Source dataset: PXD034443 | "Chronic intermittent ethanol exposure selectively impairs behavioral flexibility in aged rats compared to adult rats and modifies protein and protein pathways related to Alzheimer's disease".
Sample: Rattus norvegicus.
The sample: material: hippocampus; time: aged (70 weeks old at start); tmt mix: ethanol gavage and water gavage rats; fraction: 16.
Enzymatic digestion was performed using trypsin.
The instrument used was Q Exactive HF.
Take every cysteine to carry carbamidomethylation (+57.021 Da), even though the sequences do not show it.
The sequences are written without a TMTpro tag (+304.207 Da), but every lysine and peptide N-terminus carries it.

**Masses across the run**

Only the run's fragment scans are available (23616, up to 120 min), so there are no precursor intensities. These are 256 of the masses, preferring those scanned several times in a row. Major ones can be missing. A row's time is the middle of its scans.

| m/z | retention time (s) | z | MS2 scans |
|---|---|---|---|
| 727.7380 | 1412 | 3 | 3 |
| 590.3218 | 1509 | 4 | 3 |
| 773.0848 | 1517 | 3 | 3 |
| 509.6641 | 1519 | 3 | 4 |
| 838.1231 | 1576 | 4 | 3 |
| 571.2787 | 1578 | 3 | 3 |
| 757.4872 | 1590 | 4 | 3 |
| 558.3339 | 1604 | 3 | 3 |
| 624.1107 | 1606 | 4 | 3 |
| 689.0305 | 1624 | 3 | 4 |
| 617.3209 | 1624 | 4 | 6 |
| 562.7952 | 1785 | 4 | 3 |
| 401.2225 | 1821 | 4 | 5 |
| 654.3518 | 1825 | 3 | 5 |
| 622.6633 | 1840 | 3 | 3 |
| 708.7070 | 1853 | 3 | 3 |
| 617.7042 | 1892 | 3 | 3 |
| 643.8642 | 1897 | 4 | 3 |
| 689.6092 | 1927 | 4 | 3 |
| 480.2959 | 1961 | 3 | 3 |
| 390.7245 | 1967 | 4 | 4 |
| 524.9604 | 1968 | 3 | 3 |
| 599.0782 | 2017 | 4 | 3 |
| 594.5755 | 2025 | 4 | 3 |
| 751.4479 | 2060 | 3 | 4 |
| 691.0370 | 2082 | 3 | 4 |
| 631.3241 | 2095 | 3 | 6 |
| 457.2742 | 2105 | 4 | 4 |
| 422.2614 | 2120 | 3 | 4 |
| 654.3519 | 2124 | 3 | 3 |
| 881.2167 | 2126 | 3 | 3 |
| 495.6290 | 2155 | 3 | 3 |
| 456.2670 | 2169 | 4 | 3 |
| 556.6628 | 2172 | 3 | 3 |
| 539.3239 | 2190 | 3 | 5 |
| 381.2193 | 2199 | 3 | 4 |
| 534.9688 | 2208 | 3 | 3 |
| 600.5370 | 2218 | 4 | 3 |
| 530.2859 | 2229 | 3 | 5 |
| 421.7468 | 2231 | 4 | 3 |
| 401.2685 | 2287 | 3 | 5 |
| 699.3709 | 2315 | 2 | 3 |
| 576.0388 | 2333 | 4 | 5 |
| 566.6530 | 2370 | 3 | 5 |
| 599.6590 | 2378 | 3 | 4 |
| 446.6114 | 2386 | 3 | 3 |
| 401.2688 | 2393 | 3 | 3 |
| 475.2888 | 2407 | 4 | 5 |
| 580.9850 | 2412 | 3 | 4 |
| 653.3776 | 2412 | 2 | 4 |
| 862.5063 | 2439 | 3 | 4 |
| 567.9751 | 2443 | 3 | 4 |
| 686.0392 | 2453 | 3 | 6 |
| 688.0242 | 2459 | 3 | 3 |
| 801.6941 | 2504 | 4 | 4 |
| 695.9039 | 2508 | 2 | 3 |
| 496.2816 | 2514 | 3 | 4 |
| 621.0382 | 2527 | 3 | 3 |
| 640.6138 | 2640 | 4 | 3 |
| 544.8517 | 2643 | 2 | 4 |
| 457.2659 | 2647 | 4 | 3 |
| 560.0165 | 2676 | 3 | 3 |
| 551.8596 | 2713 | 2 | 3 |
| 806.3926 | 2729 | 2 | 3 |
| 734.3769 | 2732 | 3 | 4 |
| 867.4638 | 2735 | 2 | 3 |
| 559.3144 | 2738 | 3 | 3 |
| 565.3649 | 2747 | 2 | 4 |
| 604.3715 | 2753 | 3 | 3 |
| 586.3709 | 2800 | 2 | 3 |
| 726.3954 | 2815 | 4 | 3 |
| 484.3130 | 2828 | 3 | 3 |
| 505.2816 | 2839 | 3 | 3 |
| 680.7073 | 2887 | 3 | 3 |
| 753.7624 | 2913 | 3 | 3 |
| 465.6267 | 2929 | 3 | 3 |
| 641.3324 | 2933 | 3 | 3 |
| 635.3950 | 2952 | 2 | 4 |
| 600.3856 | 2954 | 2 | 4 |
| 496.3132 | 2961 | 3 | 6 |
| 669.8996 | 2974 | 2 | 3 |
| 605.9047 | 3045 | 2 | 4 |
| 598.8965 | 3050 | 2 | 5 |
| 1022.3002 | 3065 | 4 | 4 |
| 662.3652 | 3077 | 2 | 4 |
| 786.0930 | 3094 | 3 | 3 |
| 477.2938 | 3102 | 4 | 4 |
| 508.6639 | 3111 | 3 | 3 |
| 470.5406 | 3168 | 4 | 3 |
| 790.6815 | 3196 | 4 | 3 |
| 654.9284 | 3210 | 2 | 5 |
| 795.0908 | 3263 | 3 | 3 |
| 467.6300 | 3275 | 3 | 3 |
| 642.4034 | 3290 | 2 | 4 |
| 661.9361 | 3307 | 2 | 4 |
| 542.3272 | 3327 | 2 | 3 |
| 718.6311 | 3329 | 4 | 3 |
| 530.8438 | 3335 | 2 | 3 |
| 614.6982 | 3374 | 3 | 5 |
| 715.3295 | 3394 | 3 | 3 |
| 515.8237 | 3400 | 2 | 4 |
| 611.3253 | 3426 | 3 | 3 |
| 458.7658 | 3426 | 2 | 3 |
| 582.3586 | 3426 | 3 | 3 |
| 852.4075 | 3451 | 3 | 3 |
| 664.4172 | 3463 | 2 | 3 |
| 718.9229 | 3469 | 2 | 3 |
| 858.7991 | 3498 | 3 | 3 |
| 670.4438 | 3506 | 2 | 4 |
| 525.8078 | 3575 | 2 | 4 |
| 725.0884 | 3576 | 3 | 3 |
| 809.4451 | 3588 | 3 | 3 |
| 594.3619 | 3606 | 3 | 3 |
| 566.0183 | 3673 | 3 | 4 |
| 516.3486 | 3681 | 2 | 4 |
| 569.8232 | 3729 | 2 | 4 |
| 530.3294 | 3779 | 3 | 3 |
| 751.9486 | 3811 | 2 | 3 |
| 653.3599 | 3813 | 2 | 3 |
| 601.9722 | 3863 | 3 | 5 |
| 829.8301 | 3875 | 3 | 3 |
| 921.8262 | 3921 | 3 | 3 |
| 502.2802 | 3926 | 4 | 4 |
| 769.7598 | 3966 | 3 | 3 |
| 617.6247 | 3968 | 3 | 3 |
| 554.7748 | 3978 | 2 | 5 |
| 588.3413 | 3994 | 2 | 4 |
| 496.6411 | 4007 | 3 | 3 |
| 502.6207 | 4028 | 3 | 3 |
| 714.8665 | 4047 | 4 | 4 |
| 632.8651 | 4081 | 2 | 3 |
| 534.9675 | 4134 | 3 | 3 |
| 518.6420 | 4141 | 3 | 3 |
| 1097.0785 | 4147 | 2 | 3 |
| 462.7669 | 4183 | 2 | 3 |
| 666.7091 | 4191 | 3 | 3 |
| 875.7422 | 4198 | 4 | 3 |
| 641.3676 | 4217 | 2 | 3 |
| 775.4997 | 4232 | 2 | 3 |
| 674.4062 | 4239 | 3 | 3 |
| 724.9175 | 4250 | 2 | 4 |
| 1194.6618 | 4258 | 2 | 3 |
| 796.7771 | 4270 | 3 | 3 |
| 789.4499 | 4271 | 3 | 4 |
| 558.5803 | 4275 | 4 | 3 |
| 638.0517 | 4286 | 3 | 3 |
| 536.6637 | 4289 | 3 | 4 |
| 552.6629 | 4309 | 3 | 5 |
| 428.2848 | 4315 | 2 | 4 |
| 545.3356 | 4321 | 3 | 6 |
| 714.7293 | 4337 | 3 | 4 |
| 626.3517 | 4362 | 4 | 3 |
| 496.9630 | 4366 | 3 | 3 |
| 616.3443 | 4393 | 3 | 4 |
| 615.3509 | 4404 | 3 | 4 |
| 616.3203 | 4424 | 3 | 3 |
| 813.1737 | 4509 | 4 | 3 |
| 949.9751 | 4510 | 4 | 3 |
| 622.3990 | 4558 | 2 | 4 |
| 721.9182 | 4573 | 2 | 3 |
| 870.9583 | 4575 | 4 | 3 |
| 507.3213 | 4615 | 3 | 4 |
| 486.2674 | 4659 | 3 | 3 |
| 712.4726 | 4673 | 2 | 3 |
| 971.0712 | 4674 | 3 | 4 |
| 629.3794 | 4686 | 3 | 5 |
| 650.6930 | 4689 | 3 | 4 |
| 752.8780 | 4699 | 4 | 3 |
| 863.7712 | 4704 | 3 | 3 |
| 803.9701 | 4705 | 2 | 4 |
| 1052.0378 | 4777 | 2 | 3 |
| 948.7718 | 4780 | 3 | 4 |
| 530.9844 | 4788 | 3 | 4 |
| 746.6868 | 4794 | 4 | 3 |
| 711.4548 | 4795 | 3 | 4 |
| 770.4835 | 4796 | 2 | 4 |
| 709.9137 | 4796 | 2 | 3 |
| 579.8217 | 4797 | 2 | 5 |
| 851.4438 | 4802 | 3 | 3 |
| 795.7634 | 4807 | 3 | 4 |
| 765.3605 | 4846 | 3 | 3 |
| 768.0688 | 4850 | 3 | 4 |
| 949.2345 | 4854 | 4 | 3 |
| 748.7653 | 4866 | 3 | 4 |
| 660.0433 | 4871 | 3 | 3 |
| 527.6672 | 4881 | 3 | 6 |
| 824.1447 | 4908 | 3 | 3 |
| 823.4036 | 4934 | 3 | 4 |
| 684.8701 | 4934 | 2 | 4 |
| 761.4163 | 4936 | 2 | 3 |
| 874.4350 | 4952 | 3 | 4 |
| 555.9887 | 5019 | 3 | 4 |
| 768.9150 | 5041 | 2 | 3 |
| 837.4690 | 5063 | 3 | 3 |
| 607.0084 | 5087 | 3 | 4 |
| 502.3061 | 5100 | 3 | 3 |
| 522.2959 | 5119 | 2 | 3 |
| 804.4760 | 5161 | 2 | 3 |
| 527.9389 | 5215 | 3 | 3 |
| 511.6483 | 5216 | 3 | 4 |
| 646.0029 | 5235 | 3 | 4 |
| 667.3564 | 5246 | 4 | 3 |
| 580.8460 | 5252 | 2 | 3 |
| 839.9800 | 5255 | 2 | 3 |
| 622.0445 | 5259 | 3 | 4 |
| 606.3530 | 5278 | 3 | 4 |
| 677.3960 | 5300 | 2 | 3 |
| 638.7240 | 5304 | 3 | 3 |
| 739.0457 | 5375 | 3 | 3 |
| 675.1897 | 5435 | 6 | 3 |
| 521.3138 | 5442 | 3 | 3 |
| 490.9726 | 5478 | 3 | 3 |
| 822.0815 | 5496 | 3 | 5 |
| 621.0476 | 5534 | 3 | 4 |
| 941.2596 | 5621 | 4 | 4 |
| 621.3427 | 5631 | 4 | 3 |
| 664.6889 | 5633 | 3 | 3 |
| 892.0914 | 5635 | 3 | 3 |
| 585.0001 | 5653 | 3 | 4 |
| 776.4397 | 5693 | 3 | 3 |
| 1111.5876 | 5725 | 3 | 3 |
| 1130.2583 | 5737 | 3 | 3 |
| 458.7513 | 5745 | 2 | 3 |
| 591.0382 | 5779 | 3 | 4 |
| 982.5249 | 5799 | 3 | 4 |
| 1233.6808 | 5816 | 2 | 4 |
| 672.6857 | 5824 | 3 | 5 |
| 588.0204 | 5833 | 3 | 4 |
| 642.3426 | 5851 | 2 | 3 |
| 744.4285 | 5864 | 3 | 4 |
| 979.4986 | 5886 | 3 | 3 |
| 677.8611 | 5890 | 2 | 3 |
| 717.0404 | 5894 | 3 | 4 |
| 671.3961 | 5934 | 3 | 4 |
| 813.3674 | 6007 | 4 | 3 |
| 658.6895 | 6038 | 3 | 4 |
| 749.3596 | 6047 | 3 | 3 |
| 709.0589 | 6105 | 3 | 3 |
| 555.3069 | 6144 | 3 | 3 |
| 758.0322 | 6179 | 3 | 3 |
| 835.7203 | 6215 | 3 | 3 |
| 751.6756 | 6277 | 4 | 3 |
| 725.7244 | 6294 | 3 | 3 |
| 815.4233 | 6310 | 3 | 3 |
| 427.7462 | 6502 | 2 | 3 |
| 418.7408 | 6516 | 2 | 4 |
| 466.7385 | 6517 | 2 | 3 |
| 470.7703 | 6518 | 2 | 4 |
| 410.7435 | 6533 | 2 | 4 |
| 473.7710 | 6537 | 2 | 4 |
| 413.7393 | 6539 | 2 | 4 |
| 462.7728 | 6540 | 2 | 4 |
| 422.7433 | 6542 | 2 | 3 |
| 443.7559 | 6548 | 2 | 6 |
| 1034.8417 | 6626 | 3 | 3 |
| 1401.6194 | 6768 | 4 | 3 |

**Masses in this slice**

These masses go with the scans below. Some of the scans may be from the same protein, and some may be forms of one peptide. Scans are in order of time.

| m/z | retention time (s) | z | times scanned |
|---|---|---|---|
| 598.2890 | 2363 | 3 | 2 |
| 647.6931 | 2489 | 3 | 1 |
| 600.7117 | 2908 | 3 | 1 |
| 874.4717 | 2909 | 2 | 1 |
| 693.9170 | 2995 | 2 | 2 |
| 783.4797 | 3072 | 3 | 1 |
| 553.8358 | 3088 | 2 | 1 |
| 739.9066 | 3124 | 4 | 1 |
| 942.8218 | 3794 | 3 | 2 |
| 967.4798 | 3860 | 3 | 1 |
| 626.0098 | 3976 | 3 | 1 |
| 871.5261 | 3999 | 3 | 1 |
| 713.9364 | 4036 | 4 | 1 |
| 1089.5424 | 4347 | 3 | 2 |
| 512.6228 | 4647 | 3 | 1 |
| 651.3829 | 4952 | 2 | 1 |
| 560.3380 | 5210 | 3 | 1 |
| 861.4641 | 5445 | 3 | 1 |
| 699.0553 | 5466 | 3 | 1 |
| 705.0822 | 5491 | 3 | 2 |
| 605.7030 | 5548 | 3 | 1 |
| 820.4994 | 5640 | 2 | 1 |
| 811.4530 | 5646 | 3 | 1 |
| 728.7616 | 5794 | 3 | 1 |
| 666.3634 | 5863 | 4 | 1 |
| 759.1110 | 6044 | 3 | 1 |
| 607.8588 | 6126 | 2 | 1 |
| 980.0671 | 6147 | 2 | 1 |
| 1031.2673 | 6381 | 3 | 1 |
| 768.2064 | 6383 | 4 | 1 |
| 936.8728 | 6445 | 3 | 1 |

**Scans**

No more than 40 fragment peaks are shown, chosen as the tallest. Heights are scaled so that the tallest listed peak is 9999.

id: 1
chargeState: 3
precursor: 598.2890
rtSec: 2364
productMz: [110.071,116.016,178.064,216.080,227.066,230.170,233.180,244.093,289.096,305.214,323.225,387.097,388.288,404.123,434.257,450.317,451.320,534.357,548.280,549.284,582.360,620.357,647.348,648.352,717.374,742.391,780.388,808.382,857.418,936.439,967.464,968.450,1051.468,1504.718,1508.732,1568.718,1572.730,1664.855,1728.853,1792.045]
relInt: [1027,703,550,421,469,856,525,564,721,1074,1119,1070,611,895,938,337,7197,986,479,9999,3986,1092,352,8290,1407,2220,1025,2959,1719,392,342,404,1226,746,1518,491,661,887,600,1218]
Top candidate: EDVCQDCMK, 0.99
Interpreted peaks:
mz,ion
451.320,y(1) +K
582.360,y(2) +M
742.391,y(3) +C
857.418,y(4) +D
434.257,b(1) +E
549.284,b(2) +D
648.352,b(3) +V
808.382,b(4) +C
936.439,b(5) +Q
1051.468,b(6) +D
967.464,y(5)-H2O
968.450,y(5)-NH3
620.357,a(3)
780.388,a(4)
244.093,QD internal
289.096,CQ internal
404.123,CQD internal
305.214,cleaved tag

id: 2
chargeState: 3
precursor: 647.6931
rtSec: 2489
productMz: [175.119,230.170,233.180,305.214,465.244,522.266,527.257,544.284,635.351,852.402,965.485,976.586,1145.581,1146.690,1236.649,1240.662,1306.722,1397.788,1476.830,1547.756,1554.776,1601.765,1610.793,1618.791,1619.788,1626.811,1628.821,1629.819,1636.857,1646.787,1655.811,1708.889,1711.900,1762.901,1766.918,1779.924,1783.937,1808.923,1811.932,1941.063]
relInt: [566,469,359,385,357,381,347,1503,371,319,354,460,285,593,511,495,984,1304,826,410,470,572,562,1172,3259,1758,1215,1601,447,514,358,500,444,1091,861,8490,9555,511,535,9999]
Top candidate: CGICGLKPTGNR, 0.99
Interpreted peaks:
mz,ion
175.119,y(1) +R
544.284,y(5)
976.586,y(6) +K
1146.690,y(8) +GL
1306.722,y(9) +C
1476.830,y(11) +GI
465.244,b(1) +C
522.266,b(2) +G
635.351,b(3) +I
852.402,b(5) +CG
965.485,b(6) +L
1397.788,b(7) +K
527.257,y(5)-NH3
1941.063,parent
305.214,cleaved tag

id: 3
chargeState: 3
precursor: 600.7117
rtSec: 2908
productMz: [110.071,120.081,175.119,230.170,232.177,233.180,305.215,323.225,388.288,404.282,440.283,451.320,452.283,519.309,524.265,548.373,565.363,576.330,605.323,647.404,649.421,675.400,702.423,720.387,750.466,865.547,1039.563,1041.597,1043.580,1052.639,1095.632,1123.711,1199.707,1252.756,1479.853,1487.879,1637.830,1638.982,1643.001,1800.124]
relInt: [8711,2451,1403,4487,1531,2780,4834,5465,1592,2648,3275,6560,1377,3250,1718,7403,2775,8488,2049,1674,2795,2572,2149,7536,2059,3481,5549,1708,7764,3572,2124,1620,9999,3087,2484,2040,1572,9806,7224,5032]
Top candidate: KEWVTPK, 0.99
Interpreted peaks:
mz,ion
451.320,y(1) +K
548.373,y(2) +P
649.421,y(3) +T
1052.639,b(3) +KEW
1252.756,b(5) +VT
1800.124,parent
305.215,cleaved tag

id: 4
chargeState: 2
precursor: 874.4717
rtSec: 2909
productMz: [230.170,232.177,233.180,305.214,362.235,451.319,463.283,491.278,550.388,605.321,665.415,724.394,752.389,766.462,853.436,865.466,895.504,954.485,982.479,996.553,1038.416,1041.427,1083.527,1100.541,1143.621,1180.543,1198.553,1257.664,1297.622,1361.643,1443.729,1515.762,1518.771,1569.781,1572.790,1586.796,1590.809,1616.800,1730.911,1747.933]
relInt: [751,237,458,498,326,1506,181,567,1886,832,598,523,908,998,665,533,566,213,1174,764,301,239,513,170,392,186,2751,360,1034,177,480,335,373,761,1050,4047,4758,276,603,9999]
Top candidate: GENFTETDVK, 0.99
Interpreted peaks:
mz,ion
451.319,y(1) +K
550.388,y(2) +V
665.415,y(3) +D
766.462,y(4) +T
895.504,y(5) +E
996.553,y(6) +T
1143.621,y(7) +F
1257.664,y(8) +N
362.235,b(1) +G
491.278,b(2) +E
605.321,b(3) +N
752.389,b(4) +F
853.436,b(5) +T
982.479,b(6) +E
1083.527,b(7) +T
1198.553,b(8) +D
1297.622,b(9) +V
1180.543,b(8)-H2O
463.283,a(2)
724.394,a(4)
954.485,a(6)
865.466,parent-H2O++
1747.933,parent
305.214,cleaved tag

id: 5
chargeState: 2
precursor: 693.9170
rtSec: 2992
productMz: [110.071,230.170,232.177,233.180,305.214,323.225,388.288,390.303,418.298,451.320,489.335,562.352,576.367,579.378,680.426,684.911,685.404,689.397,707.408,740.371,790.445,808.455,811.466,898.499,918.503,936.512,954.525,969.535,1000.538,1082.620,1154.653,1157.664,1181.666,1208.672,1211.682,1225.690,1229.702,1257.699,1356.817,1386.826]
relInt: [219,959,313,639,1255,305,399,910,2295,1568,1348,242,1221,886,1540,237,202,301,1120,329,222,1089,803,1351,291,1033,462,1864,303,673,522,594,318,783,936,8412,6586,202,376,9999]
Top candidate: LASMTQK, 0.99
Interpreted peaks:
mz,ion
451.320,y(1) +K
579.378,y(2) +Q
680.426,y(3) +T
811.466,y(4) +M
898.499,y(5) +S
969.535,y(6) +A
418.298,b(1) +L
489.335,b(2) +A
576.367,b(3) +S
707.408,b(4) +M
808.455,b(5) +T
936.512,b(6) +Q
562.352,y(2)-NH3
689.397,b(4)-H2O
790.445,b(5)-H2O
918.503,b(6)-H2O
390.303,a(1)
684.911,parent-H2O++
685.404,parent-NH3++
1386.826,parent
305.214,cleaved tag

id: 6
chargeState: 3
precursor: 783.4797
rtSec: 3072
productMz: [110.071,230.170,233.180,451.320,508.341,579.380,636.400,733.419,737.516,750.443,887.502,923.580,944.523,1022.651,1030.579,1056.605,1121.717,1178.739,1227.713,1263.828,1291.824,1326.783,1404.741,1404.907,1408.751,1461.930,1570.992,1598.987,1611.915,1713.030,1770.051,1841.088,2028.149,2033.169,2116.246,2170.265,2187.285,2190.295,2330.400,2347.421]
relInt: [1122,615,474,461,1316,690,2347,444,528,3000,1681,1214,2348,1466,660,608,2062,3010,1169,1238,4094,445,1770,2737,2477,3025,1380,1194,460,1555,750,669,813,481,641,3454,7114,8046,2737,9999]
Top candidate: KGEVVGLLGHNGAGK, 0.99
Interpreted peaks:
mz,ion
451.320,y(1) +K
508.341,y(2) +G
579.380,y(3) +A
636.400,y(4) +G
750.443,y(5) +N
887.502,y(6) +H
944.523,y(7) +G
1227.713,y(10) +GLL
1326.783,y(11) +V
1611.915,y(14) +GEV
737.516,b(1) +K
923.580,b(3) +GE
1022.651,b(4) +V
1121.717,b(5) +V
1178.739,b(6) +G
1291.824,b(7) +L
1404.907,b(8) +L
1461.930,b(9) +G
1598.987,b(10) +H
1713.030,b(11) +N
1770.051,b(12) +G
1841.088,b(13) +A
733.419,y(5)-NH3
1263.828,a(7)
1570.992,a(10)
110.071,H immonium

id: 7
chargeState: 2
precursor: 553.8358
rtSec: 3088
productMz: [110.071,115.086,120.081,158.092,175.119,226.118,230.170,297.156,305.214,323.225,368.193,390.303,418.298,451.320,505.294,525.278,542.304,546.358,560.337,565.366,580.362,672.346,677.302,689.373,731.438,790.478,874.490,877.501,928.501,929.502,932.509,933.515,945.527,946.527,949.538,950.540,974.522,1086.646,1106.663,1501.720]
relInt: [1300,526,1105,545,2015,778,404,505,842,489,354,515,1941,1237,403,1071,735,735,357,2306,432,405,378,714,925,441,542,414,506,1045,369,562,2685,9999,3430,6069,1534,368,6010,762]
Top candidate: LFPQAAR, 0.95
Interpreted peaks:
mz,ion
175.119,y(1) +R
542.304,y(5)
689.373,y(6) +F
418.298,b(1) +L
565.366,b(2) +F
790.478,b(4) +PQ
158.092,y(1)-NH3
525.278,y(5)-NH3
672.346,y(6)-NH3
390.303,a(1)
1106.663,parent
297.156,PQA internal
368.193,PQAA internal
120.081,F immonium
305.214,cleaved tag

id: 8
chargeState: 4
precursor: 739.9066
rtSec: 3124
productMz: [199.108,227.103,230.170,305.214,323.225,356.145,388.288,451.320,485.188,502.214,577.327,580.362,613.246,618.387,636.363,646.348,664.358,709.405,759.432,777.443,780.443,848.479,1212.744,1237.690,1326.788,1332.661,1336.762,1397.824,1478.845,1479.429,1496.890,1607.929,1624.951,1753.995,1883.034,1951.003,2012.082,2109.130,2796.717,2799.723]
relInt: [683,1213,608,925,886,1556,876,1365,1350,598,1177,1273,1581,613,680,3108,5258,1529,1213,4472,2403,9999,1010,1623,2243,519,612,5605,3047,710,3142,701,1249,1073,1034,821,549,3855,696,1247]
Top candidate: SQGSIAPEEEQVANKAEEK, 0.99
Interpreted peaks:
mz,ion
451.320,y(1) +K
580.362,y(2) +E
709.405,y(3) +E
780.443,y(4) +A
1212.744,y(5) +K
1326.788,y(6) +N
1397.824,y(7) +A
1496.890,y(8) +V
1624.951,y(9) +Q
1753.995,y(10) +E
1883.034,y(11) +E
2012.082,y(12) +E
2109.130,y(13) +P
577.327,b(3) +SQG
664.358,b(4) +S
777.443,b(5) +I
848.479,b(6) +A
1332.661,b(10)
1607.929,y(9)-NH3
646.348,b(4)-H2O
759.432,b(5)-H2O
636.363,a(4)
199.108,PE-CO internal
227.103,PE internal
356.145,PEE internal
485.188,PEEE internal
613.246,PEEEQ internal
618.387,ANK internal
305.214,cleaved tag

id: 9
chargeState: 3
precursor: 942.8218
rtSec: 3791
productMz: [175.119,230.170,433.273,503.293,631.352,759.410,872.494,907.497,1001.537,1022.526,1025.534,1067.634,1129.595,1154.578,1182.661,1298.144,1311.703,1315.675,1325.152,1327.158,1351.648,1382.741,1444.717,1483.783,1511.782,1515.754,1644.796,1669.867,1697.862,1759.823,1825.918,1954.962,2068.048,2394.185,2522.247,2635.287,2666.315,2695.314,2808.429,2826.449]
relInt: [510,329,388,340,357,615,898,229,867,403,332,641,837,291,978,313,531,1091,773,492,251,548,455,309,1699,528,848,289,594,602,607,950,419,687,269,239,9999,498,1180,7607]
Top candidate: QSKDDEAEWQELQQSIQR, 0.99
Interpreted peaks:
mz,ion
175.119,y(1) +R
503.293,y(4) +SIQ
631.352,y(5) +Q
759.410,y(6) +Q
872.494,y(7) +L
1001.537,y(8) +E
1129.595,y(9) +Q
1315.675,y(10) +W
1444.717,y(11) +E
1515.754,y(12) +A
1644.796,y(13) +E
1759.823,y(14) +D
2394.185,y(17) +SKD
433.273,b(1) +Q
1067.634,b(4) +SKD
1182.661,b(5) +D
1311.703,b(6) +E
1382.741,b(7) +A
1511.782,b(8) +E
1697.862,b(9) +W
1825.918,b(10) +Q
1954.962,b(11) +E
2068.048,b(12) +L
1483.783,a(8)
1669.867,a(9)
2826.449,parent

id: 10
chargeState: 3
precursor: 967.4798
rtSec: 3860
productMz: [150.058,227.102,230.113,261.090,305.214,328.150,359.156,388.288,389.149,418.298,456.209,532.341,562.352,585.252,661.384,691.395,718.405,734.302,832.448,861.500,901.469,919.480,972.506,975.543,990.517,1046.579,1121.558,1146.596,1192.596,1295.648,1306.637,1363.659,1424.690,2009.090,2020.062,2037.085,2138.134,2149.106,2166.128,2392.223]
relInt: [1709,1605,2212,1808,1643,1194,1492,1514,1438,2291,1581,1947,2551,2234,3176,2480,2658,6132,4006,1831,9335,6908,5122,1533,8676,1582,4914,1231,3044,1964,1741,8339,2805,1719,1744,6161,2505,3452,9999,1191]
Top candidate: LNEGNSAMANGIEKEPETQEM, 0.99
Interpreted peaks:
mz,ion
150.058,y(1) +M
734.302,y(6)
1295.648,y(8) +KE
1424.690,y(9) +E
418.298,b(1) +L
532.341,b(2) +N
661.384,b(3) +E
718.405,b(4) +G
832.448,b(5) +N
919.480,b(6) +S
990.517,b(7) +A
1121.558,b(8) +M
1192.596,b(9) +A
1306.637,b(10) +N
1363.659,b(11) +G
261.090,y(2)-H2O
389.149,y(3)-H2O
901.469,b(6)-H2O
972.506,b(7)-H2O
2020.062,b(14)-H2O
2149.106,b(15)-H2O
227.102,EP internal
230.113,TQ internal
328.150,PET internal
359.156,ETQ internal
456.209,PETQ internal
562.352,EK internal
585.252,PETQE internal
691.395,EKE internal
305.214,cleaved tag

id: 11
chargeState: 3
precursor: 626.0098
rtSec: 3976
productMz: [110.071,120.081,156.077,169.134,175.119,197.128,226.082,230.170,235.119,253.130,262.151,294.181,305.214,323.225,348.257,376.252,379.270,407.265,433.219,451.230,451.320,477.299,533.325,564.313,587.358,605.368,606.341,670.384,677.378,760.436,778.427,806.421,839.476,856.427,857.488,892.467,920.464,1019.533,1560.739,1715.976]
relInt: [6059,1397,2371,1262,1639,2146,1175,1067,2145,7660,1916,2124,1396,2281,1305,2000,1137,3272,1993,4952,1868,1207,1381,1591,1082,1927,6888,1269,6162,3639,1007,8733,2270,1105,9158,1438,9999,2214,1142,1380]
Top candidate: ATEAENVPPVIPTPH, 0.99
Interpreted peaks:
mz,ion
156.077,y(1) +H
253.130,y(2) +P
451.230,y(4) +PT
564.313,y(5) +I
760.436,y(7) +PV
857.488,y(8) +P
376.252,b(1) +A
477.299,b(2) +T
606.341,b(3) +E
677.378,b(4) +A
806.421,b(5) +E
920.464,b(6) +N
1019.533,b(7) +V
235.119,y(2)-H2O
433.219,y(4)-H2O
839.476,y(8)-H2O
348.257,a(1)
778.427,a(5)
892.467,a(6)
169.134,VP-CO internal
197.128,VP internal
294.181,VPP internal
407.265,PPVI internal
605.368,PPVIPT internal
110.071,H immonium
305.214,cleaved tag

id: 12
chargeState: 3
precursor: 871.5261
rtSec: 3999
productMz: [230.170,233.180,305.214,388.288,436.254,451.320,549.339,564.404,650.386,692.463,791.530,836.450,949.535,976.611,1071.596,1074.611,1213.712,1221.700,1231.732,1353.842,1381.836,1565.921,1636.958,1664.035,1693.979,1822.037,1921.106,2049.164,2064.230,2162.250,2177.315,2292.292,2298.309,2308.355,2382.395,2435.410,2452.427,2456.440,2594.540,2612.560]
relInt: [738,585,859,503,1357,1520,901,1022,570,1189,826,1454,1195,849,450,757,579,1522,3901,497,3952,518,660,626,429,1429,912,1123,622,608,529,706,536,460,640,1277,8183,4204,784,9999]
Top candidate: MITGEIKPSAGQVQLK, 0.99
Interpreted peaks:
mz,ion
451.320,y(1) +K
564.404,y(2) +L
692.463,y(3) +Q
791.530,y(4) +V
976.611,y(6) +GQ
1231.732,y(9) +PSA
1664.035,y(10) +K
2064.230,y(14)
2177.315,y(15) +I
436.254,b(1) +M
549.339,b(2) +I
650.386,b(3) +T
836.450,b(5) +GE
949.535,b(6) +I
1381.836,b(7) +K
1565.921,b(9) +PS
1636.958,b(10) +A
1693.979,b(11) +G
1822.037,b(12) +Q
1921.106,b(13) +V
2049.164,b(14) +Q
2162.250,b(15) +L
1213.712,y(9)-H2O
1353.842,a(7)
2612.560,parent
305.214,cleaved tag

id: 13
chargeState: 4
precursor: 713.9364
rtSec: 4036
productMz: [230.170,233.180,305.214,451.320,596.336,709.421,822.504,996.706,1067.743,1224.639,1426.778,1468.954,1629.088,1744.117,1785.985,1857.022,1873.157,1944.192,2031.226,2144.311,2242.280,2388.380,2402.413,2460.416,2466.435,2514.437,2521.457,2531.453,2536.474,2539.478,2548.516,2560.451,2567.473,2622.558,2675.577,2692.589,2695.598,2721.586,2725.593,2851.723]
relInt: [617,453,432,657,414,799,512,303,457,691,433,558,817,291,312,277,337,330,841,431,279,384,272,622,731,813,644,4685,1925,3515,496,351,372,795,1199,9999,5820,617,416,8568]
Top candidate: GFSLLSAEDKEALKK, 0.90
Interpreted peaks:
mz,ion
451.320,y(1) +K
996.706,y(3) +LK
1067.743,y(4) +A
1629.088,y(6) +KE
1744.117,y(7) +D
1873.157,y(8) +E
1944.192,y(9) +A
2031.226,y(10) +S
2144.311,y(11) +L
596.336,b(3) +GFS
709.421,b(4) +L
822.504,b(5) +L
1224.639,b(9)
1785.985,b(11) +KE
1857.022,b(12) +A
2402.413,b(14) +LK
305.214,cleaved tag

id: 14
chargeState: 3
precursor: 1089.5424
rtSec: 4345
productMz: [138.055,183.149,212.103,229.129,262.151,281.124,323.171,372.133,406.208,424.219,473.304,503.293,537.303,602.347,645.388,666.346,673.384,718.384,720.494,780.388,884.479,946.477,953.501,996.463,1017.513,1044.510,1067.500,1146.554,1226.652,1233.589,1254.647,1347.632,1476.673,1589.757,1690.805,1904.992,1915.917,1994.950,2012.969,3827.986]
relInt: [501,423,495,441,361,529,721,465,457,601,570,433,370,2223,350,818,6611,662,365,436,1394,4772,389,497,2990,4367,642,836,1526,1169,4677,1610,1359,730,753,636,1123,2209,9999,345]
Top candidate: PAEAPNCPLPPQTLENSEAPMSQLQSR, 0.99
Interpreted peaks:
mz,ion
262.151,y(2) +SR
503.293,y(4) +LQ
718.384,y(6) +SQ
946.477,y(8) +PM
1017.513,y(9) +A
1146.554,y(10) +E
1233.589,y(11) +S
1347.632,y(12) +N
1476.673,y(13) +E
1589.757,y(14) +L
1690.805,y(15) +T
1915.917,y(17) +PQ
2012.969,y(18) +P
473.304,b(2) +PA
602.347,b(3) +E
673.384,b(4) +A
884.479,b(6) +PN
1044.510,b(7) +C
1254.647,b(9) +PL
1994.950,y(18)-H2O
645.388,a(4)
1226.652,a(9)
212.103,PN internal
323.171,PPQ internal
372.133,PNC internal
424.219,PPQT internal
537.303,PPQTL internal
666.346,PPQTLE internal

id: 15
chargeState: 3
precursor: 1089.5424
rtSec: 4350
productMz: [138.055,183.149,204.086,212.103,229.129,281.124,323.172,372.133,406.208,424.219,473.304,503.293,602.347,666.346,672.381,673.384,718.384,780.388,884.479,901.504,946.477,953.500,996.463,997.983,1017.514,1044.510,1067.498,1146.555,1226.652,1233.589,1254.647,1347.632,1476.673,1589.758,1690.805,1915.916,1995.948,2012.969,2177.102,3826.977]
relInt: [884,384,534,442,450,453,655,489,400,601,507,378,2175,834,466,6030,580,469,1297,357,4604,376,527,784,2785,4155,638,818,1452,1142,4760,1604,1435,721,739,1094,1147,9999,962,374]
Same precursor as scan 14 and at about the same time. Shared peaks include scan 14's y(10), y(11), y(12), y(13), y(14), y(15), y(17) and y(18).
Top candidate: PAEAPNCPLPPQTLENSEAPMSQLQSR, 0.99
Interpreted peaks:
mz,ion
503.293,y(4)
718.384,y(6) +SQ
946.477,y(8) +PM
1017.514,y(9) +A
1146.555,y(10) +E
1233.589,y(11) +S
1347.632,y(12) +N
1476.673,y(13) +E
1589.758,y(14) +L
1690.805,y(15) +T
1915.916,y(17) +PQ
2012.969,y(18) +P
473.304,b(2) +PA
602.347,b(3) +E
673.384,b(4) +A
884.479,b(6) +PN
1044.510,b(7) +C
1254.647,b(9) +PL
1995.948,y(18)-NH3
997.983,y(18)-H2O++
1226.652,a(9)
212.103,PN internal
323.172,PPQ internal
372.133,PNC internal
424.219,PPQT internal
666.346,PPQTLE internal

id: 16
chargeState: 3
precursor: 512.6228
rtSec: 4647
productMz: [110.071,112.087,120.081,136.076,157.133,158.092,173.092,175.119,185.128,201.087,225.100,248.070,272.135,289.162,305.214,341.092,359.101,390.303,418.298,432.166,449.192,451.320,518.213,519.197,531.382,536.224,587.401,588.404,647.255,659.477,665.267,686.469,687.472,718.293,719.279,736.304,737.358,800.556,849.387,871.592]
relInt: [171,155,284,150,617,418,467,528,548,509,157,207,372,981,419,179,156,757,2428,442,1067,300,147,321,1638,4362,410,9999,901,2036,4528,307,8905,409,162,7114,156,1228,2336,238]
Top candidate: LLGVLAESCGGR, 0.99
Interpreted peaks:
mz,ion
175.119,y(1) +R
289.162,y(3) +GG
449.192,y(4) +C
225.100,y(4)++
536.224,y(5) +S
665.267,y(6) +E
736.304,y(7) +A
849.387,y(8) +L
418.298,b(1) +L
531.382,b(2) +L
588.404,b(3) +G
687.472,b(4) +V
800.556,b(5) +L
871.592,b(6) +A
158.092,y(1)-NH3
272.135,y(3)-NH3
432.166,y(4)-NH3
518.213,y(5)-H2O
519.197,y(5)-NH3
647.255,y(6)-H2O
718.293,y(7)-H2O
719.279,y(7)-NH3
390.303,a(1)
659.477,a(4)
157.133,LA-CO internal
173.092,AE-CO internal
185.128,LA internal
201.087,AE internal
248.070,SC internal
112.087,R-NH3 immonium
305.214,cleaved tag

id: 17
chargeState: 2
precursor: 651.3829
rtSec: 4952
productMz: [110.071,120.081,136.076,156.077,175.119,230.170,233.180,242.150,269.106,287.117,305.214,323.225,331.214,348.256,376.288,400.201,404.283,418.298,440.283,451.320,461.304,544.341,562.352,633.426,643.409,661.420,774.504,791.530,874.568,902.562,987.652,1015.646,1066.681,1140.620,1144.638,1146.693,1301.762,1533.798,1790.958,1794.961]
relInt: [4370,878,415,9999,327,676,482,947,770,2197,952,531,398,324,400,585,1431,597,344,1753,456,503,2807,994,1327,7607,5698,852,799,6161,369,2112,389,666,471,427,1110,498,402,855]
Top candidate: VGTVLQLMH, 0.99
Interpreted peaks:
mz,ion
156.077,y(1) +H
287.117,y(2) +M
400.201,y(3) +L
404.283,b(1) +V
461.304,b(2) +G
562.352,b(3) +T
661.420,b(4) +V
774.504,b(5) +L
902.562,b(6) +Q
1015.646,b(7) +L
1146.693,b(8) +M
269.106,y(2)-H2O
544.341,b(3)-H2O
643.409,b(4)-H2O
376.288,a(1)
633.426,a(4)
874.568,a(6)
987.652,a(7)
1301.762,parent
242.150,LQ internal
110.071,H immonium
305.214,cleaved tag

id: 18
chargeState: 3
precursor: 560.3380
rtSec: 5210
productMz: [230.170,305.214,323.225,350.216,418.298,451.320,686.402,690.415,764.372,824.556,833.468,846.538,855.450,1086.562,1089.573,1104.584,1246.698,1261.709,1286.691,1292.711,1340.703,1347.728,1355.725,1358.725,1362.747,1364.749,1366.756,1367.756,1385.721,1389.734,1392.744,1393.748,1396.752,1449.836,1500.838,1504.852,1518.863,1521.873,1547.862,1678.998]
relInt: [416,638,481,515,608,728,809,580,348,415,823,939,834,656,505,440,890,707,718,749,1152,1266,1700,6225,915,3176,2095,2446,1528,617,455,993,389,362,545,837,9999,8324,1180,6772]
Top candidate: not identified

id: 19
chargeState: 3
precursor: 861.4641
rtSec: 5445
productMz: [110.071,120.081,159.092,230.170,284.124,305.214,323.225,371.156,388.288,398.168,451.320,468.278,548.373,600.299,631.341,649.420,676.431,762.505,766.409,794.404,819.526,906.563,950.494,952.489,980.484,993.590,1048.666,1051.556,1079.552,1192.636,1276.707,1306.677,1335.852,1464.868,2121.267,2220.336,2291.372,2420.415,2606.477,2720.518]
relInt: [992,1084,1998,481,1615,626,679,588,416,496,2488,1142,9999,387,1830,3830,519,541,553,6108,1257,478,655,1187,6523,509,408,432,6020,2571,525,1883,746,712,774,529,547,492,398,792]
Top candidate: YYYWVINPADSSGITPK, 0.99
Interpreted peaks:
mz,ion
451.320,y(1) +K
548.373,y(2) +P
649.420,y(3) +T
762.505,y(4) +I
819.526,y(5) +G
906.563,y(6) +S
993.590,y(7) +S
1276.707,y(10) +PAD
468.278,b(1) +Y
631.341,b(2) +Y
794.404,b(3) +Y
980.484,b(4) +W
1079.552,b(5) +V
1192.636,b(6) +I
1306.677,b(7) +N
766.409,a(3)
952.489,a(4)
1051.556,a(5)
284.124,PAD internal
371.156,PADS internal
398.168,NPAD internal
159.092,W immonium
305.214,cleaved tag

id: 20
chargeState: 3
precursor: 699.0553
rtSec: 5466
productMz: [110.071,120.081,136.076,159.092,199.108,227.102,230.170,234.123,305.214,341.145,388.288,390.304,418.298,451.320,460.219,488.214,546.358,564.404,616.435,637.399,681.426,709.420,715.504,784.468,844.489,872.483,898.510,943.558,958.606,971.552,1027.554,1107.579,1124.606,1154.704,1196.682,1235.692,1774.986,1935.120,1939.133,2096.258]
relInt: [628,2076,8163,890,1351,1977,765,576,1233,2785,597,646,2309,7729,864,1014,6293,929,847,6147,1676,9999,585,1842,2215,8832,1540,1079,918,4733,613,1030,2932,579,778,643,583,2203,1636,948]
Top candidate: LQYYVPENFWK, 0.99
Interpreted peaks:
mz,ion
451.320,y(1) +K
637.399,y(2) +W
784.468,y(3) +F
898.510,y(4) +N
1027.554,y(5) +E
1124.606,y(6) +P
418.298,b(1) +L
546.358,b(2) +Q
709.420,b(3) +Y
872.483,b(4) +Y
971.552,b(5) +V
1107.579,y(6)-NH3
390.304,a(1)
681.426,a(3)
844.489,a(4)
943.558,a(5)
199.108,PE-CO internal
227.102,PE internal
341.145,PEN internal
488.214,PENF internal
120.081,F immonium
136.076,Y immonium
159.092,W immonium
305.214,cleaved tag

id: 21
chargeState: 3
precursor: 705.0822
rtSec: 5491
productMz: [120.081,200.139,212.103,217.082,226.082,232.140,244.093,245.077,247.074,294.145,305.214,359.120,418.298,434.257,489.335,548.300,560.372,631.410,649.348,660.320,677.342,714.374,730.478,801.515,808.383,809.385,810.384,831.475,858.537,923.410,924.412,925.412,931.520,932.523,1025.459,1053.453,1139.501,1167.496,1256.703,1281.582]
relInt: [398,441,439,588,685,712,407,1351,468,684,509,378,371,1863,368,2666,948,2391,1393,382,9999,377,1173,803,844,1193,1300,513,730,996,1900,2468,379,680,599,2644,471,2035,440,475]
Top candidate: LAAAVAGPGGLTGLTLVDGR, 0.90
Interpreted peaks:
mz,ion
232.140,y(2) +GR
931.520,y(9)
418.298,b(1) +L
489.335,b(2) +A
560.372,b(3) +A
631.410,b(4) +A
730.478,b(5) +V
801.515,b(6) +A
858.537,b(7) +G
305.214,cleaved tag

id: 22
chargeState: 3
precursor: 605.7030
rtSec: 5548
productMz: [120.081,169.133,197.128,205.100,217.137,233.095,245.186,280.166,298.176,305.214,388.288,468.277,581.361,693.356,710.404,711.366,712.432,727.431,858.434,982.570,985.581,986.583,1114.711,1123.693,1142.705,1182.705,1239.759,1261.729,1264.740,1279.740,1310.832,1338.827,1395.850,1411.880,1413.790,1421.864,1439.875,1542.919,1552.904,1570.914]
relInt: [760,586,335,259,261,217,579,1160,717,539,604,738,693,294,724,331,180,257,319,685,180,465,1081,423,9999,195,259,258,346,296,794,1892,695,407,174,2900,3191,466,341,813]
Top candidate: YLEKPVTMLL, 0.99
Interpreted peaks:
mz,ion
245.186,y(2) +LL
468.277,b(1) +Y
581.361,b(2) +L
710.404,b(3) +E
1142.705,b(4) +K
1239.759,b(5) +P
1338.827,b(6) +V
1439.875,b(7) +T
1570.914,b(8) +M
1421.864,b(7)-H2O
1552.904,b(8)-H2O
1114.711,a(4)
1310.832,a(6)
1411.880,a(7)
1542.919,a(8)
169.133,PV-CO internal
197.128,PV internal
205.100,TM-CO internal
233.095,TM internal
280.166,PVT-H2O internal
298.176,PVT internal
305.214,cleaved tag

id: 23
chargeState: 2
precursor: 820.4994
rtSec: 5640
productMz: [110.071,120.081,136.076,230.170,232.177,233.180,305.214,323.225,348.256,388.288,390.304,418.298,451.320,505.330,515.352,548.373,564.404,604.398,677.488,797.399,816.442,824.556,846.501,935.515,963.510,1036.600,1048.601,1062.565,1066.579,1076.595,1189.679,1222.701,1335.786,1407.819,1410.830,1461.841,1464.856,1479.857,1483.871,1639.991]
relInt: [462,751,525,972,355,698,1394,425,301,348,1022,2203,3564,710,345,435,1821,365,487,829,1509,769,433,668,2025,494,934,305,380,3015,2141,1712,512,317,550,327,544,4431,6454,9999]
Top candidate: ISVN(-nh3)DFIIK, 0.75
Interpreted peaks:
mz,ion
451.320,y(1) +K
564.404,y(2) +I
677.488,y(3) +I
824.556,y(4) +F
1036.600,y(6) +N(-nh3)D
1222.701,y(8) +SV
418.298,b(1) +I
505.330,b(2) +S
604.398,b(3) +V
816.442,b(5) +N(-nh3)D
963.510,b(6) +F
1076.595,b(7) +I
1189.679,b(8) +I
390.304,a(1)
935.515,a(6)
1048.601,a(7)
1639.991,parent
120.081,F immonium
305.214,cleaved tag

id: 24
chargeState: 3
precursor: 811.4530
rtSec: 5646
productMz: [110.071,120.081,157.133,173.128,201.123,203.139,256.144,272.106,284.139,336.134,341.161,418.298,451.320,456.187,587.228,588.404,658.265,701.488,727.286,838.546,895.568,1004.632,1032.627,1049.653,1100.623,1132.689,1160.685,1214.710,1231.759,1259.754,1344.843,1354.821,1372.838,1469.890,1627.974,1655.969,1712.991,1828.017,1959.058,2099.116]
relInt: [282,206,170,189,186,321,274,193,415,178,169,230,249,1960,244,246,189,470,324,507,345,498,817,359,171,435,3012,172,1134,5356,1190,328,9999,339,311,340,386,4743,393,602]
Top candidate: IGLIHGHQVIPWGDMASLAL, 0.99
Interpreted peaks:
mz,ion
203.139,y(2) +AL
418.298,b(1) +I
588.404,b(3) +GL
701.488,b(4) +I
838.546,b(5) +H
895.568,b(6) +G
1032.627,b(7) +H
1160.685,b(8) +Q
1259.754,b(9) +V
1372.838,b(10) +I
1469.890,b(11) +P
1655.969,b(12) +W
1712.991,b(13) +G
1828.017,b(14) +D
1959.058,b(15) +M
1354.821,b(10)-H2O
2099.116,b(17)-H2O
1004.632,a(7)
1132.689,a(8)
1231.759,a(9)
1344.843,a(10)
1627.974,a(12)
173.128,SL-CO internal
201.123,SL internal
256.144,PW-CO internal
284.139,PW internal
341.161,PWG internal
456.187,PWGD internal
587.228,PWGDM internal
658.265,PWGDMA internal
110.071,H immonium

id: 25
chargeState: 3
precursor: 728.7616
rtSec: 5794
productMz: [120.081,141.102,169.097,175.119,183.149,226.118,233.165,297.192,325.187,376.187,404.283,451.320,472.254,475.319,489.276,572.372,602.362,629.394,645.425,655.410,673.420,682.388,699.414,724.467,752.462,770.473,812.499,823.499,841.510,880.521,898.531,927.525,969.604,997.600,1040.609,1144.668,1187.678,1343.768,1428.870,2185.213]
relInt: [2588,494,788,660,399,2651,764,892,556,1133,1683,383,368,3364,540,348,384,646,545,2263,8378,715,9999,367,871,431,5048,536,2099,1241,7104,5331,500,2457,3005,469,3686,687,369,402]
Top candidate: VAPTPAGVFIDIPISNIR, 0.99
Interpreted peaks:
mz,ion
175.119,y(1) +R
489.276,y(4) +SNI
602.362,y(5) +I
699.414,y(6) +P
812.499,y(7) +I
927.525,y(8) +D
1040.609,y(9) +I
1187.678,y(10) +F
1343.768,y(12) +GV
404.283,b(1) +V
475.319,b(2) +A
572.372,b(3) +P
673.420,b(4) +T
770.473,b(5) +P
841.510,b(6) +A
898.531,b(7) +G
997.600,b(8) +V
1144.668,b(9) +F
472.254,y(4)-NH3
682.388,y(6)-NH3
655.410,b(4)-H2O
752.462,b(5)-H2O
823.499,b(6)-H2O
880.521,b(7)-H2O
645.425,a(4)
969.604,a(8)
141.102,AP-CO internal
169.097,AP internal
226.118,PAG internal
325.187,PAGV internal
376.187,FID internal
120.081,F immonium

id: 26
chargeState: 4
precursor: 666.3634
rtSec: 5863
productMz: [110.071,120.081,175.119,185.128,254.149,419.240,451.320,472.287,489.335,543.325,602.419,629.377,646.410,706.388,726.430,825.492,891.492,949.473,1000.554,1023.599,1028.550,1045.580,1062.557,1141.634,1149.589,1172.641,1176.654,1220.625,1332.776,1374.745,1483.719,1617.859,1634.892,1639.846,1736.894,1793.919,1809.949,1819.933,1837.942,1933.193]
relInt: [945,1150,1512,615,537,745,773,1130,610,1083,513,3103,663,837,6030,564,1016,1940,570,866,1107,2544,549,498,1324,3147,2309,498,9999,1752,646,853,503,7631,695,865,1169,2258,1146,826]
Top candidate: ALLCEHLFTLDPTVPPLPFR plus a sodium ion in place of a proton (+21.982 Da), site not determined, 0.90
Interpreted peaks:
mz,ion
175.119,y(1) +R
419.240,y(3) +PF
629.377,y(5) +PL
726.430,y(6) +P
825.492,y(7) +V
1023.599,y(9) +PT
1374.745,y(12) +TLD(na)
1634.892,y(14) +LF
489.335,b(2) +AL
602.419,b(3) +L
891.492,b(5) +CE
1028.550,b(6) +H
1141.634,b(7) +L
1639.846,b(11)
1736.894,b(12) +P
1837.942,b(13) +T
1617.859,y(14)-NH3
1819.933,b(13)-H2O
1000.554,a(6)
1809.949,a(13)
110.071,H immonium
120.081,F immonium

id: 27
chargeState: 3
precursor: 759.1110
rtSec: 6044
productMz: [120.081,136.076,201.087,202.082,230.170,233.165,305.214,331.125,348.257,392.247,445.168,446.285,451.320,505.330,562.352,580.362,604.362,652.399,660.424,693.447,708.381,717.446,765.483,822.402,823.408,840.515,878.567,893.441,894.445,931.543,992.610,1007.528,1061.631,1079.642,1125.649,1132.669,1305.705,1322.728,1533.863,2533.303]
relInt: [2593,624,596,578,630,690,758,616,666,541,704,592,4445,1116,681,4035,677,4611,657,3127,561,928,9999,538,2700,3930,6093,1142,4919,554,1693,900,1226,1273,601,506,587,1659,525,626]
Top candidate: SLFLINSAGDIFLEK, 0.99
Interpreted peaks:
mz,ion
451.320,y(1) +K
580.362,y(2) +E
693.447,y(3) +L
840.515,y(4) +F
1125.649,y(7) +GDI
392.247,b(1) +S
505.330,b(2) +L
652.399,b(3) +F
765.483,b(4) +L
878.567,b(5) +I
992.610,b(6) +N
1079.642,b(7) +S
1322.728,b(10) +AGD
562.352,y(2)-H2O
1061.631,b(7)-H2O
1132.669,b(8)-H2O
1305.705,b(10)-NH3
202.082,NS internal
331.125,SAGD internal
120.081,F immonium
305.214,cleaved tag

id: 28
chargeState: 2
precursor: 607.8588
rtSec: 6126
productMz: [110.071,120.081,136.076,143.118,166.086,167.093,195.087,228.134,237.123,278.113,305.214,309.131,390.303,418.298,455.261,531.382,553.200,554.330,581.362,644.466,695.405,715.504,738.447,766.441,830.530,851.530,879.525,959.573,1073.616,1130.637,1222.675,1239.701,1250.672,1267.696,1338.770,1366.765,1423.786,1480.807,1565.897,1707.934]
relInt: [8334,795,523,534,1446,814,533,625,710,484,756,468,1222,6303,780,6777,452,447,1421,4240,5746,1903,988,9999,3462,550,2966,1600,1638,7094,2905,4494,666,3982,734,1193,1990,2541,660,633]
Top candidate: IYNALVAF, 0.99
Interpreted peaks:
mz,ion
166.086,y(1) +F
237.123,y(2) +A
418.298,b(1) +I
581.362,b(2) +Y
695.405,b(3) +N
766.441,b(4) +A
879.525,b(5) +L
390.303,a(1)
738.447,a(4)
851.530,a(5)
120.081,F immonium
136.076,Y immonium
305.214,cleaved tag

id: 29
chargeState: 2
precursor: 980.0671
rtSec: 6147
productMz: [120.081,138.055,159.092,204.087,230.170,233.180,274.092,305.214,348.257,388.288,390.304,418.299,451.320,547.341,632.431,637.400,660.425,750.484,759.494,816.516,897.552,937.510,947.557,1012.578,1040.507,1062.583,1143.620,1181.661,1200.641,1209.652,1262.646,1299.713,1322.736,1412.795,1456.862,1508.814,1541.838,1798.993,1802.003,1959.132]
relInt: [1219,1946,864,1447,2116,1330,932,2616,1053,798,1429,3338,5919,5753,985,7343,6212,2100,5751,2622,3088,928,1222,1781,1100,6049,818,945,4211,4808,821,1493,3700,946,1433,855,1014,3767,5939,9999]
Top candidate: LELVGMDFIWK, 0.99
Interpreted peaks:
mz,ion
451.320,y(1) +K
637.400,y(2) +W
750.484,y(3) +I
897.552,y(4) +F
1012.578,y(5) +D
1143.620,y(6) +M
1200.641,y(7) +G
1299.713,y(8) +V
1412.795,y(9) +L
1541.838,y(10) +E
418.299,b(1) +L
547.341,b(2) +E
660.425,b(3) +L
759.494,b(4) +V
816.516,b(5) +G
947.557,b(6) +M
1062.583,b(7) +D
1209.652,b(8) +F
1322.736,b(9) +I
1508.814,b(10) +W
390.304,a(1)
632.431,a(3)
1181.661,a(8)
1959.132,parent
120.081,F immonium
159.092,W immonium
305.214,cleaved tag

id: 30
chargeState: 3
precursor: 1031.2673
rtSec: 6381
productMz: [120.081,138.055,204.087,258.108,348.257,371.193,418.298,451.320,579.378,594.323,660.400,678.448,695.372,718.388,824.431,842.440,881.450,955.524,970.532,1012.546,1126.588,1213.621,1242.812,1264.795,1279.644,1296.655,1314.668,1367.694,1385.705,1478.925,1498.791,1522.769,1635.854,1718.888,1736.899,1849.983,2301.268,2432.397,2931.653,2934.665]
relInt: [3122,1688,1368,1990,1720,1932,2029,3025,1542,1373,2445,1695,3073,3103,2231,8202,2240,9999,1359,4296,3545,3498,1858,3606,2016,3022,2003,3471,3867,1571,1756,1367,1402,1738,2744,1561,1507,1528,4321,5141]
Top candidate: LQNPDLDSEALLTLPLLQLVQK + a sodium ion in place of a proton (+21.982 Da) (site open), 0.40
Interpreted peaks:
mz,ion
451.320,y(1) +K
579.378,y(2) +Q
678.448,y(3) +V
1242.812,y(8)
2432.397,y(19)
418.298,b(1) +L
660.400,b(3) +QN
1522.769,b(11)
1635.854,b(12) +L
1736.899,b(13) +T
1849.983,b(14) +L
2301.268,b(18)
1718.888,b(13)-H2O

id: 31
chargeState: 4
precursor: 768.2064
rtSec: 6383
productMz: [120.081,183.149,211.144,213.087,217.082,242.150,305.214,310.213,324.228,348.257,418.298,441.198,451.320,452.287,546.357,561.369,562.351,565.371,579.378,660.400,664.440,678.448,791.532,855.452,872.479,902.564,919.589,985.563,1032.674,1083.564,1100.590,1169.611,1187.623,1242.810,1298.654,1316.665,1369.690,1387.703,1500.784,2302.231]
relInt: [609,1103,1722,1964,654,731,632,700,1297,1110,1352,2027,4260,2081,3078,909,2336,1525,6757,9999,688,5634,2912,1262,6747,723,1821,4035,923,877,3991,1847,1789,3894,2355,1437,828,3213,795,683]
Top candidate: LQNPDLDSEALLTLPLLQLVQK, 0.99
Interpreted peaks:
mz,ion
451.320,y(1) +K
579.378,y(2) +Q
678.448,y(3) +V
791.532,y(4) +L
919.589,y(5) +Q
1032.674,y(6) +L
1242.810,y(8) +PL
418.298,b(1) +L
546.357,b(2) +Q
660.400,b(3) +N
872.479,b(5) +PD
985.563,b(6) +L
1100.590,b(7) +D
1187.623,b(8) +S
1316.665,b(9) +E
1387.703,b(10) +A
1500.784,b(11) +L
561.369,y(2)-H2O
562.351,y(2)-NH3
902.564,y(5)-NH3
855.452,b(5)-NH3
1083.564,b(7)-NH3
1169.611,b(8)-H2O
1298.654,b(9)-H2O
1369.690,b(10)-H2O
183.149,LP-CO internal
211.144,LP internal
213.087,PD internal
217.082,SE internal
242.150,LQ internal
324.228,LPL internal
441.198,PDLD internal
452.287,PLLQ internal
565.371,PLLQL internal
664.440,PLLQLV internal
305.214,cleaved tag

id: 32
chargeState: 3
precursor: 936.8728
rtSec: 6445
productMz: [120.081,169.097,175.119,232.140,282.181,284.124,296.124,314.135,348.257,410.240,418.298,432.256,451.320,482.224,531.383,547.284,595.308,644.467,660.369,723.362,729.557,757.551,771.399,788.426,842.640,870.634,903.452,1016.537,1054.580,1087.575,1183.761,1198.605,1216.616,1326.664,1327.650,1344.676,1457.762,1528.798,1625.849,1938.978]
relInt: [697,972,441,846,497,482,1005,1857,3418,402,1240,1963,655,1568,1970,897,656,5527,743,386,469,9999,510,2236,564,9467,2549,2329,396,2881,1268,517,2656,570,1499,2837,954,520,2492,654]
Top candidate: LLLLIPTDPAIQEALDQLDSLGR, 0.99
Interpreted peaks:
mz,ion
175.119,y(1) +R
232.140,y(2) +G
432.256,y(4) +SL
547.284,y(5) +D
660.369,y(6) +L
788.426,y(7) +Q
903.452,y(8) +D
1016.537,y(9) +L
1087.575,y(10) +A
1216.616,y(11) +E
1344.676,y(12) +Q
1457.762,y(13) +I
1528.798,y(14) +A
1625.849,y(15) +P
1938.978,y(18) +PTD
418.298,b(1) +L
531.383,b(2) +L
644.467,b(3) +L
757.551,b(4) +L
870.634,b(5) +I
1183.761,b(8) +PTD
771.399,y(7)-NH3
1198.605,y(11)-H2O
1326.664,y(12)-H2O
1327.650,y(12)-NH3
729.557,a(4)
842.640,a(5)
169.097,PA internal
282.181,PAI internal
284.124,DPA internal
296.124,PTD-H2O internal
314.135,PTD internal
410.240,PAIQ internal
482.224,PTDPA internal
595.308,PTDPAI internal

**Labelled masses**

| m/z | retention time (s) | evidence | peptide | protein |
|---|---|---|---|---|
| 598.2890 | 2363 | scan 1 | EDVCQDCMK | Psap |
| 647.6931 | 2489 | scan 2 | CGICGLKPTGNR | Faah |
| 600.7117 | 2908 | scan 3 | KEWVTPK | Parp1 |
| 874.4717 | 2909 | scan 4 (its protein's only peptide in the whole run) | GENFTETDVK | Prnp (rests on one peptide) |
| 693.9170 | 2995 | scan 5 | LASMTQK | Tars2 |
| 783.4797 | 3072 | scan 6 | KGEVVGLLGHNGAGK | Abca8a |
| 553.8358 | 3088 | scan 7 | LFPQAAR | Abca8a |
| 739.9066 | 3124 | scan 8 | SQGSIAPEEEQVANKAEEK | Smarce1 |
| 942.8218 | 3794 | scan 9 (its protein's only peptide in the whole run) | QSKDDEAEWQELQQSIQR | Sec63 (rests on one peptide) |
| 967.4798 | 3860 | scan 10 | LNEGNSAMANGIEKEPETQEM | Septin9 |
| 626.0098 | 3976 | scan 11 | ATEAENVPPVIPTPH | Ap3m2 |
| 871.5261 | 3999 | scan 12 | MITGEIKPSAGQVQLK | Abca8a |
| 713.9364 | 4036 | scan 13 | GFSLLSAEDKEALKK | Parp1 |
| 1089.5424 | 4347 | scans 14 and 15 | PAEAPNCPLPPQTLENSEAPMSQLQSR | Septin9 |
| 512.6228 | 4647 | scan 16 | LLGVLAESCGGR | Tars2 |
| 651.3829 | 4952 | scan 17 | VGTVLQLMH | Nbea |
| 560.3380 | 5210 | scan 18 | not assigned | - |
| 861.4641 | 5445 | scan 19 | YYYWVINPADSSGITPK | Nbea |
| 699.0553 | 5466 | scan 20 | LQYYVPENFWK | Usp24 |
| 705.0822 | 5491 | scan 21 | LAAAVAGPGGLTGLTLVDGR | Usp24 |
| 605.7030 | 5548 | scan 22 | YLEKPVTMLL | Dlat |
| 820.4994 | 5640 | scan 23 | ISVN(-nh3)DFIIK (uncertain) | Dlat, if the peptide is right |
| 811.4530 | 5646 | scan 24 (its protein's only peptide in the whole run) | IGLIHGHQVIPWGDMASLAL | Vps29 (rests on one peptide) |
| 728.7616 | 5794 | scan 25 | VAPTPAGVFIDIPISNIR | Dlat |
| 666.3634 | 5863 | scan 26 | ALLCEHLFTLDPTVPPLPFR, carrying a sodium ion in place of a proton (+21.982 Da) at an undetermined site | Faah |
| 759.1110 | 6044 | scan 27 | SLFLINSAGDIFLEK | Ap3m2 |
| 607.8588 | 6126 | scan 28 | IYNALVAF | Tars2 |
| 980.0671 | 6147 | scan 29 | LELVGMDFIWK | Usp24 |
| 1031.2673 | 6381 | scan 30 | LQNPDLDSEALLTLPLLQLVQK with a sodium ion in place of a proton (+21.982 Da); the site is not settled (only a guess) | Faah, if the peptide is right |
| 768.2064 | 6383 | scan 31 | LQNPDLDSEALLTLPLLQLVQK | Faah |
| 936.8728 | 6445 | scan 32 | LLLLIPTDPAIQEALDQLDSLGR | Usp24 |

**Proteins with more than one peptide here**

- Scans 2, 26 and 31: 3 peptides of Fatty-acid amide hydrolase 1 (Faah, P97612). These scans cover residues 64-85, 249-260 and 296-315 of its 579 residues. Scan 30 may belong here too.
- Scans 3 and 13: 2 peptides of Poly [ADP-ribose] polymerase 1 (Parp1, P27008). These scans cover residues 183-197 and 332-338 of its 1014 residues.
- Scans 5, 16 and 28: 3 peptides of Threonine--tRNA ligase, mitochondrial (Tars2, Q68FW7). These scans cover residues 55-61, 336-343 and 600-611 of its 723 residues.
- Scans 6, 7 and 12: 3 peptides of ATP-binding cassette, subfamily A (ABC1), member 8a (Abca8a, D3ZCF8). These scans cover residues 1318-1332, 1338-1353 and 1538-1544 of its 1624 residues.
- Scans 10, 14 and 15: 2 peptides of Septin-9 (Septin9, Q9QZR6). These scans cover residues 178-204 and 544-564 of its 564 residues.
- Scans 11 and 27: 2 peptides of AP-3 complex subunit mu-2 (Ap3m2, P53678). These scans cover residues 4-18 and 39-53 of its 418 residues.
- Scans 17 and 19: 2 peptides of Neurobeachin (Nbea, A0A8I6AP41). These scans cover residues 629-637 and 641-657 of its 2956 residues.
- Scans 20, 21, 29 and 32: 4 peptides of ubiquitinyl hydrolase 1 (Usp24, A0A8I6A2B7). These scans cover residues 699-718, 835-845, 1121-1143 and 1764-1774 of its 2637 residues.
- Scans 22 and 25: 2 peptides of Dihydrolipoyllysine-residue acetyltransferase component of pyruvate dehydrogenase complex, mitochondrial (Dlat, P08461). These scans cover residues 397-414 and 623-632 of its 632 residues. Scan 23 may belong here too.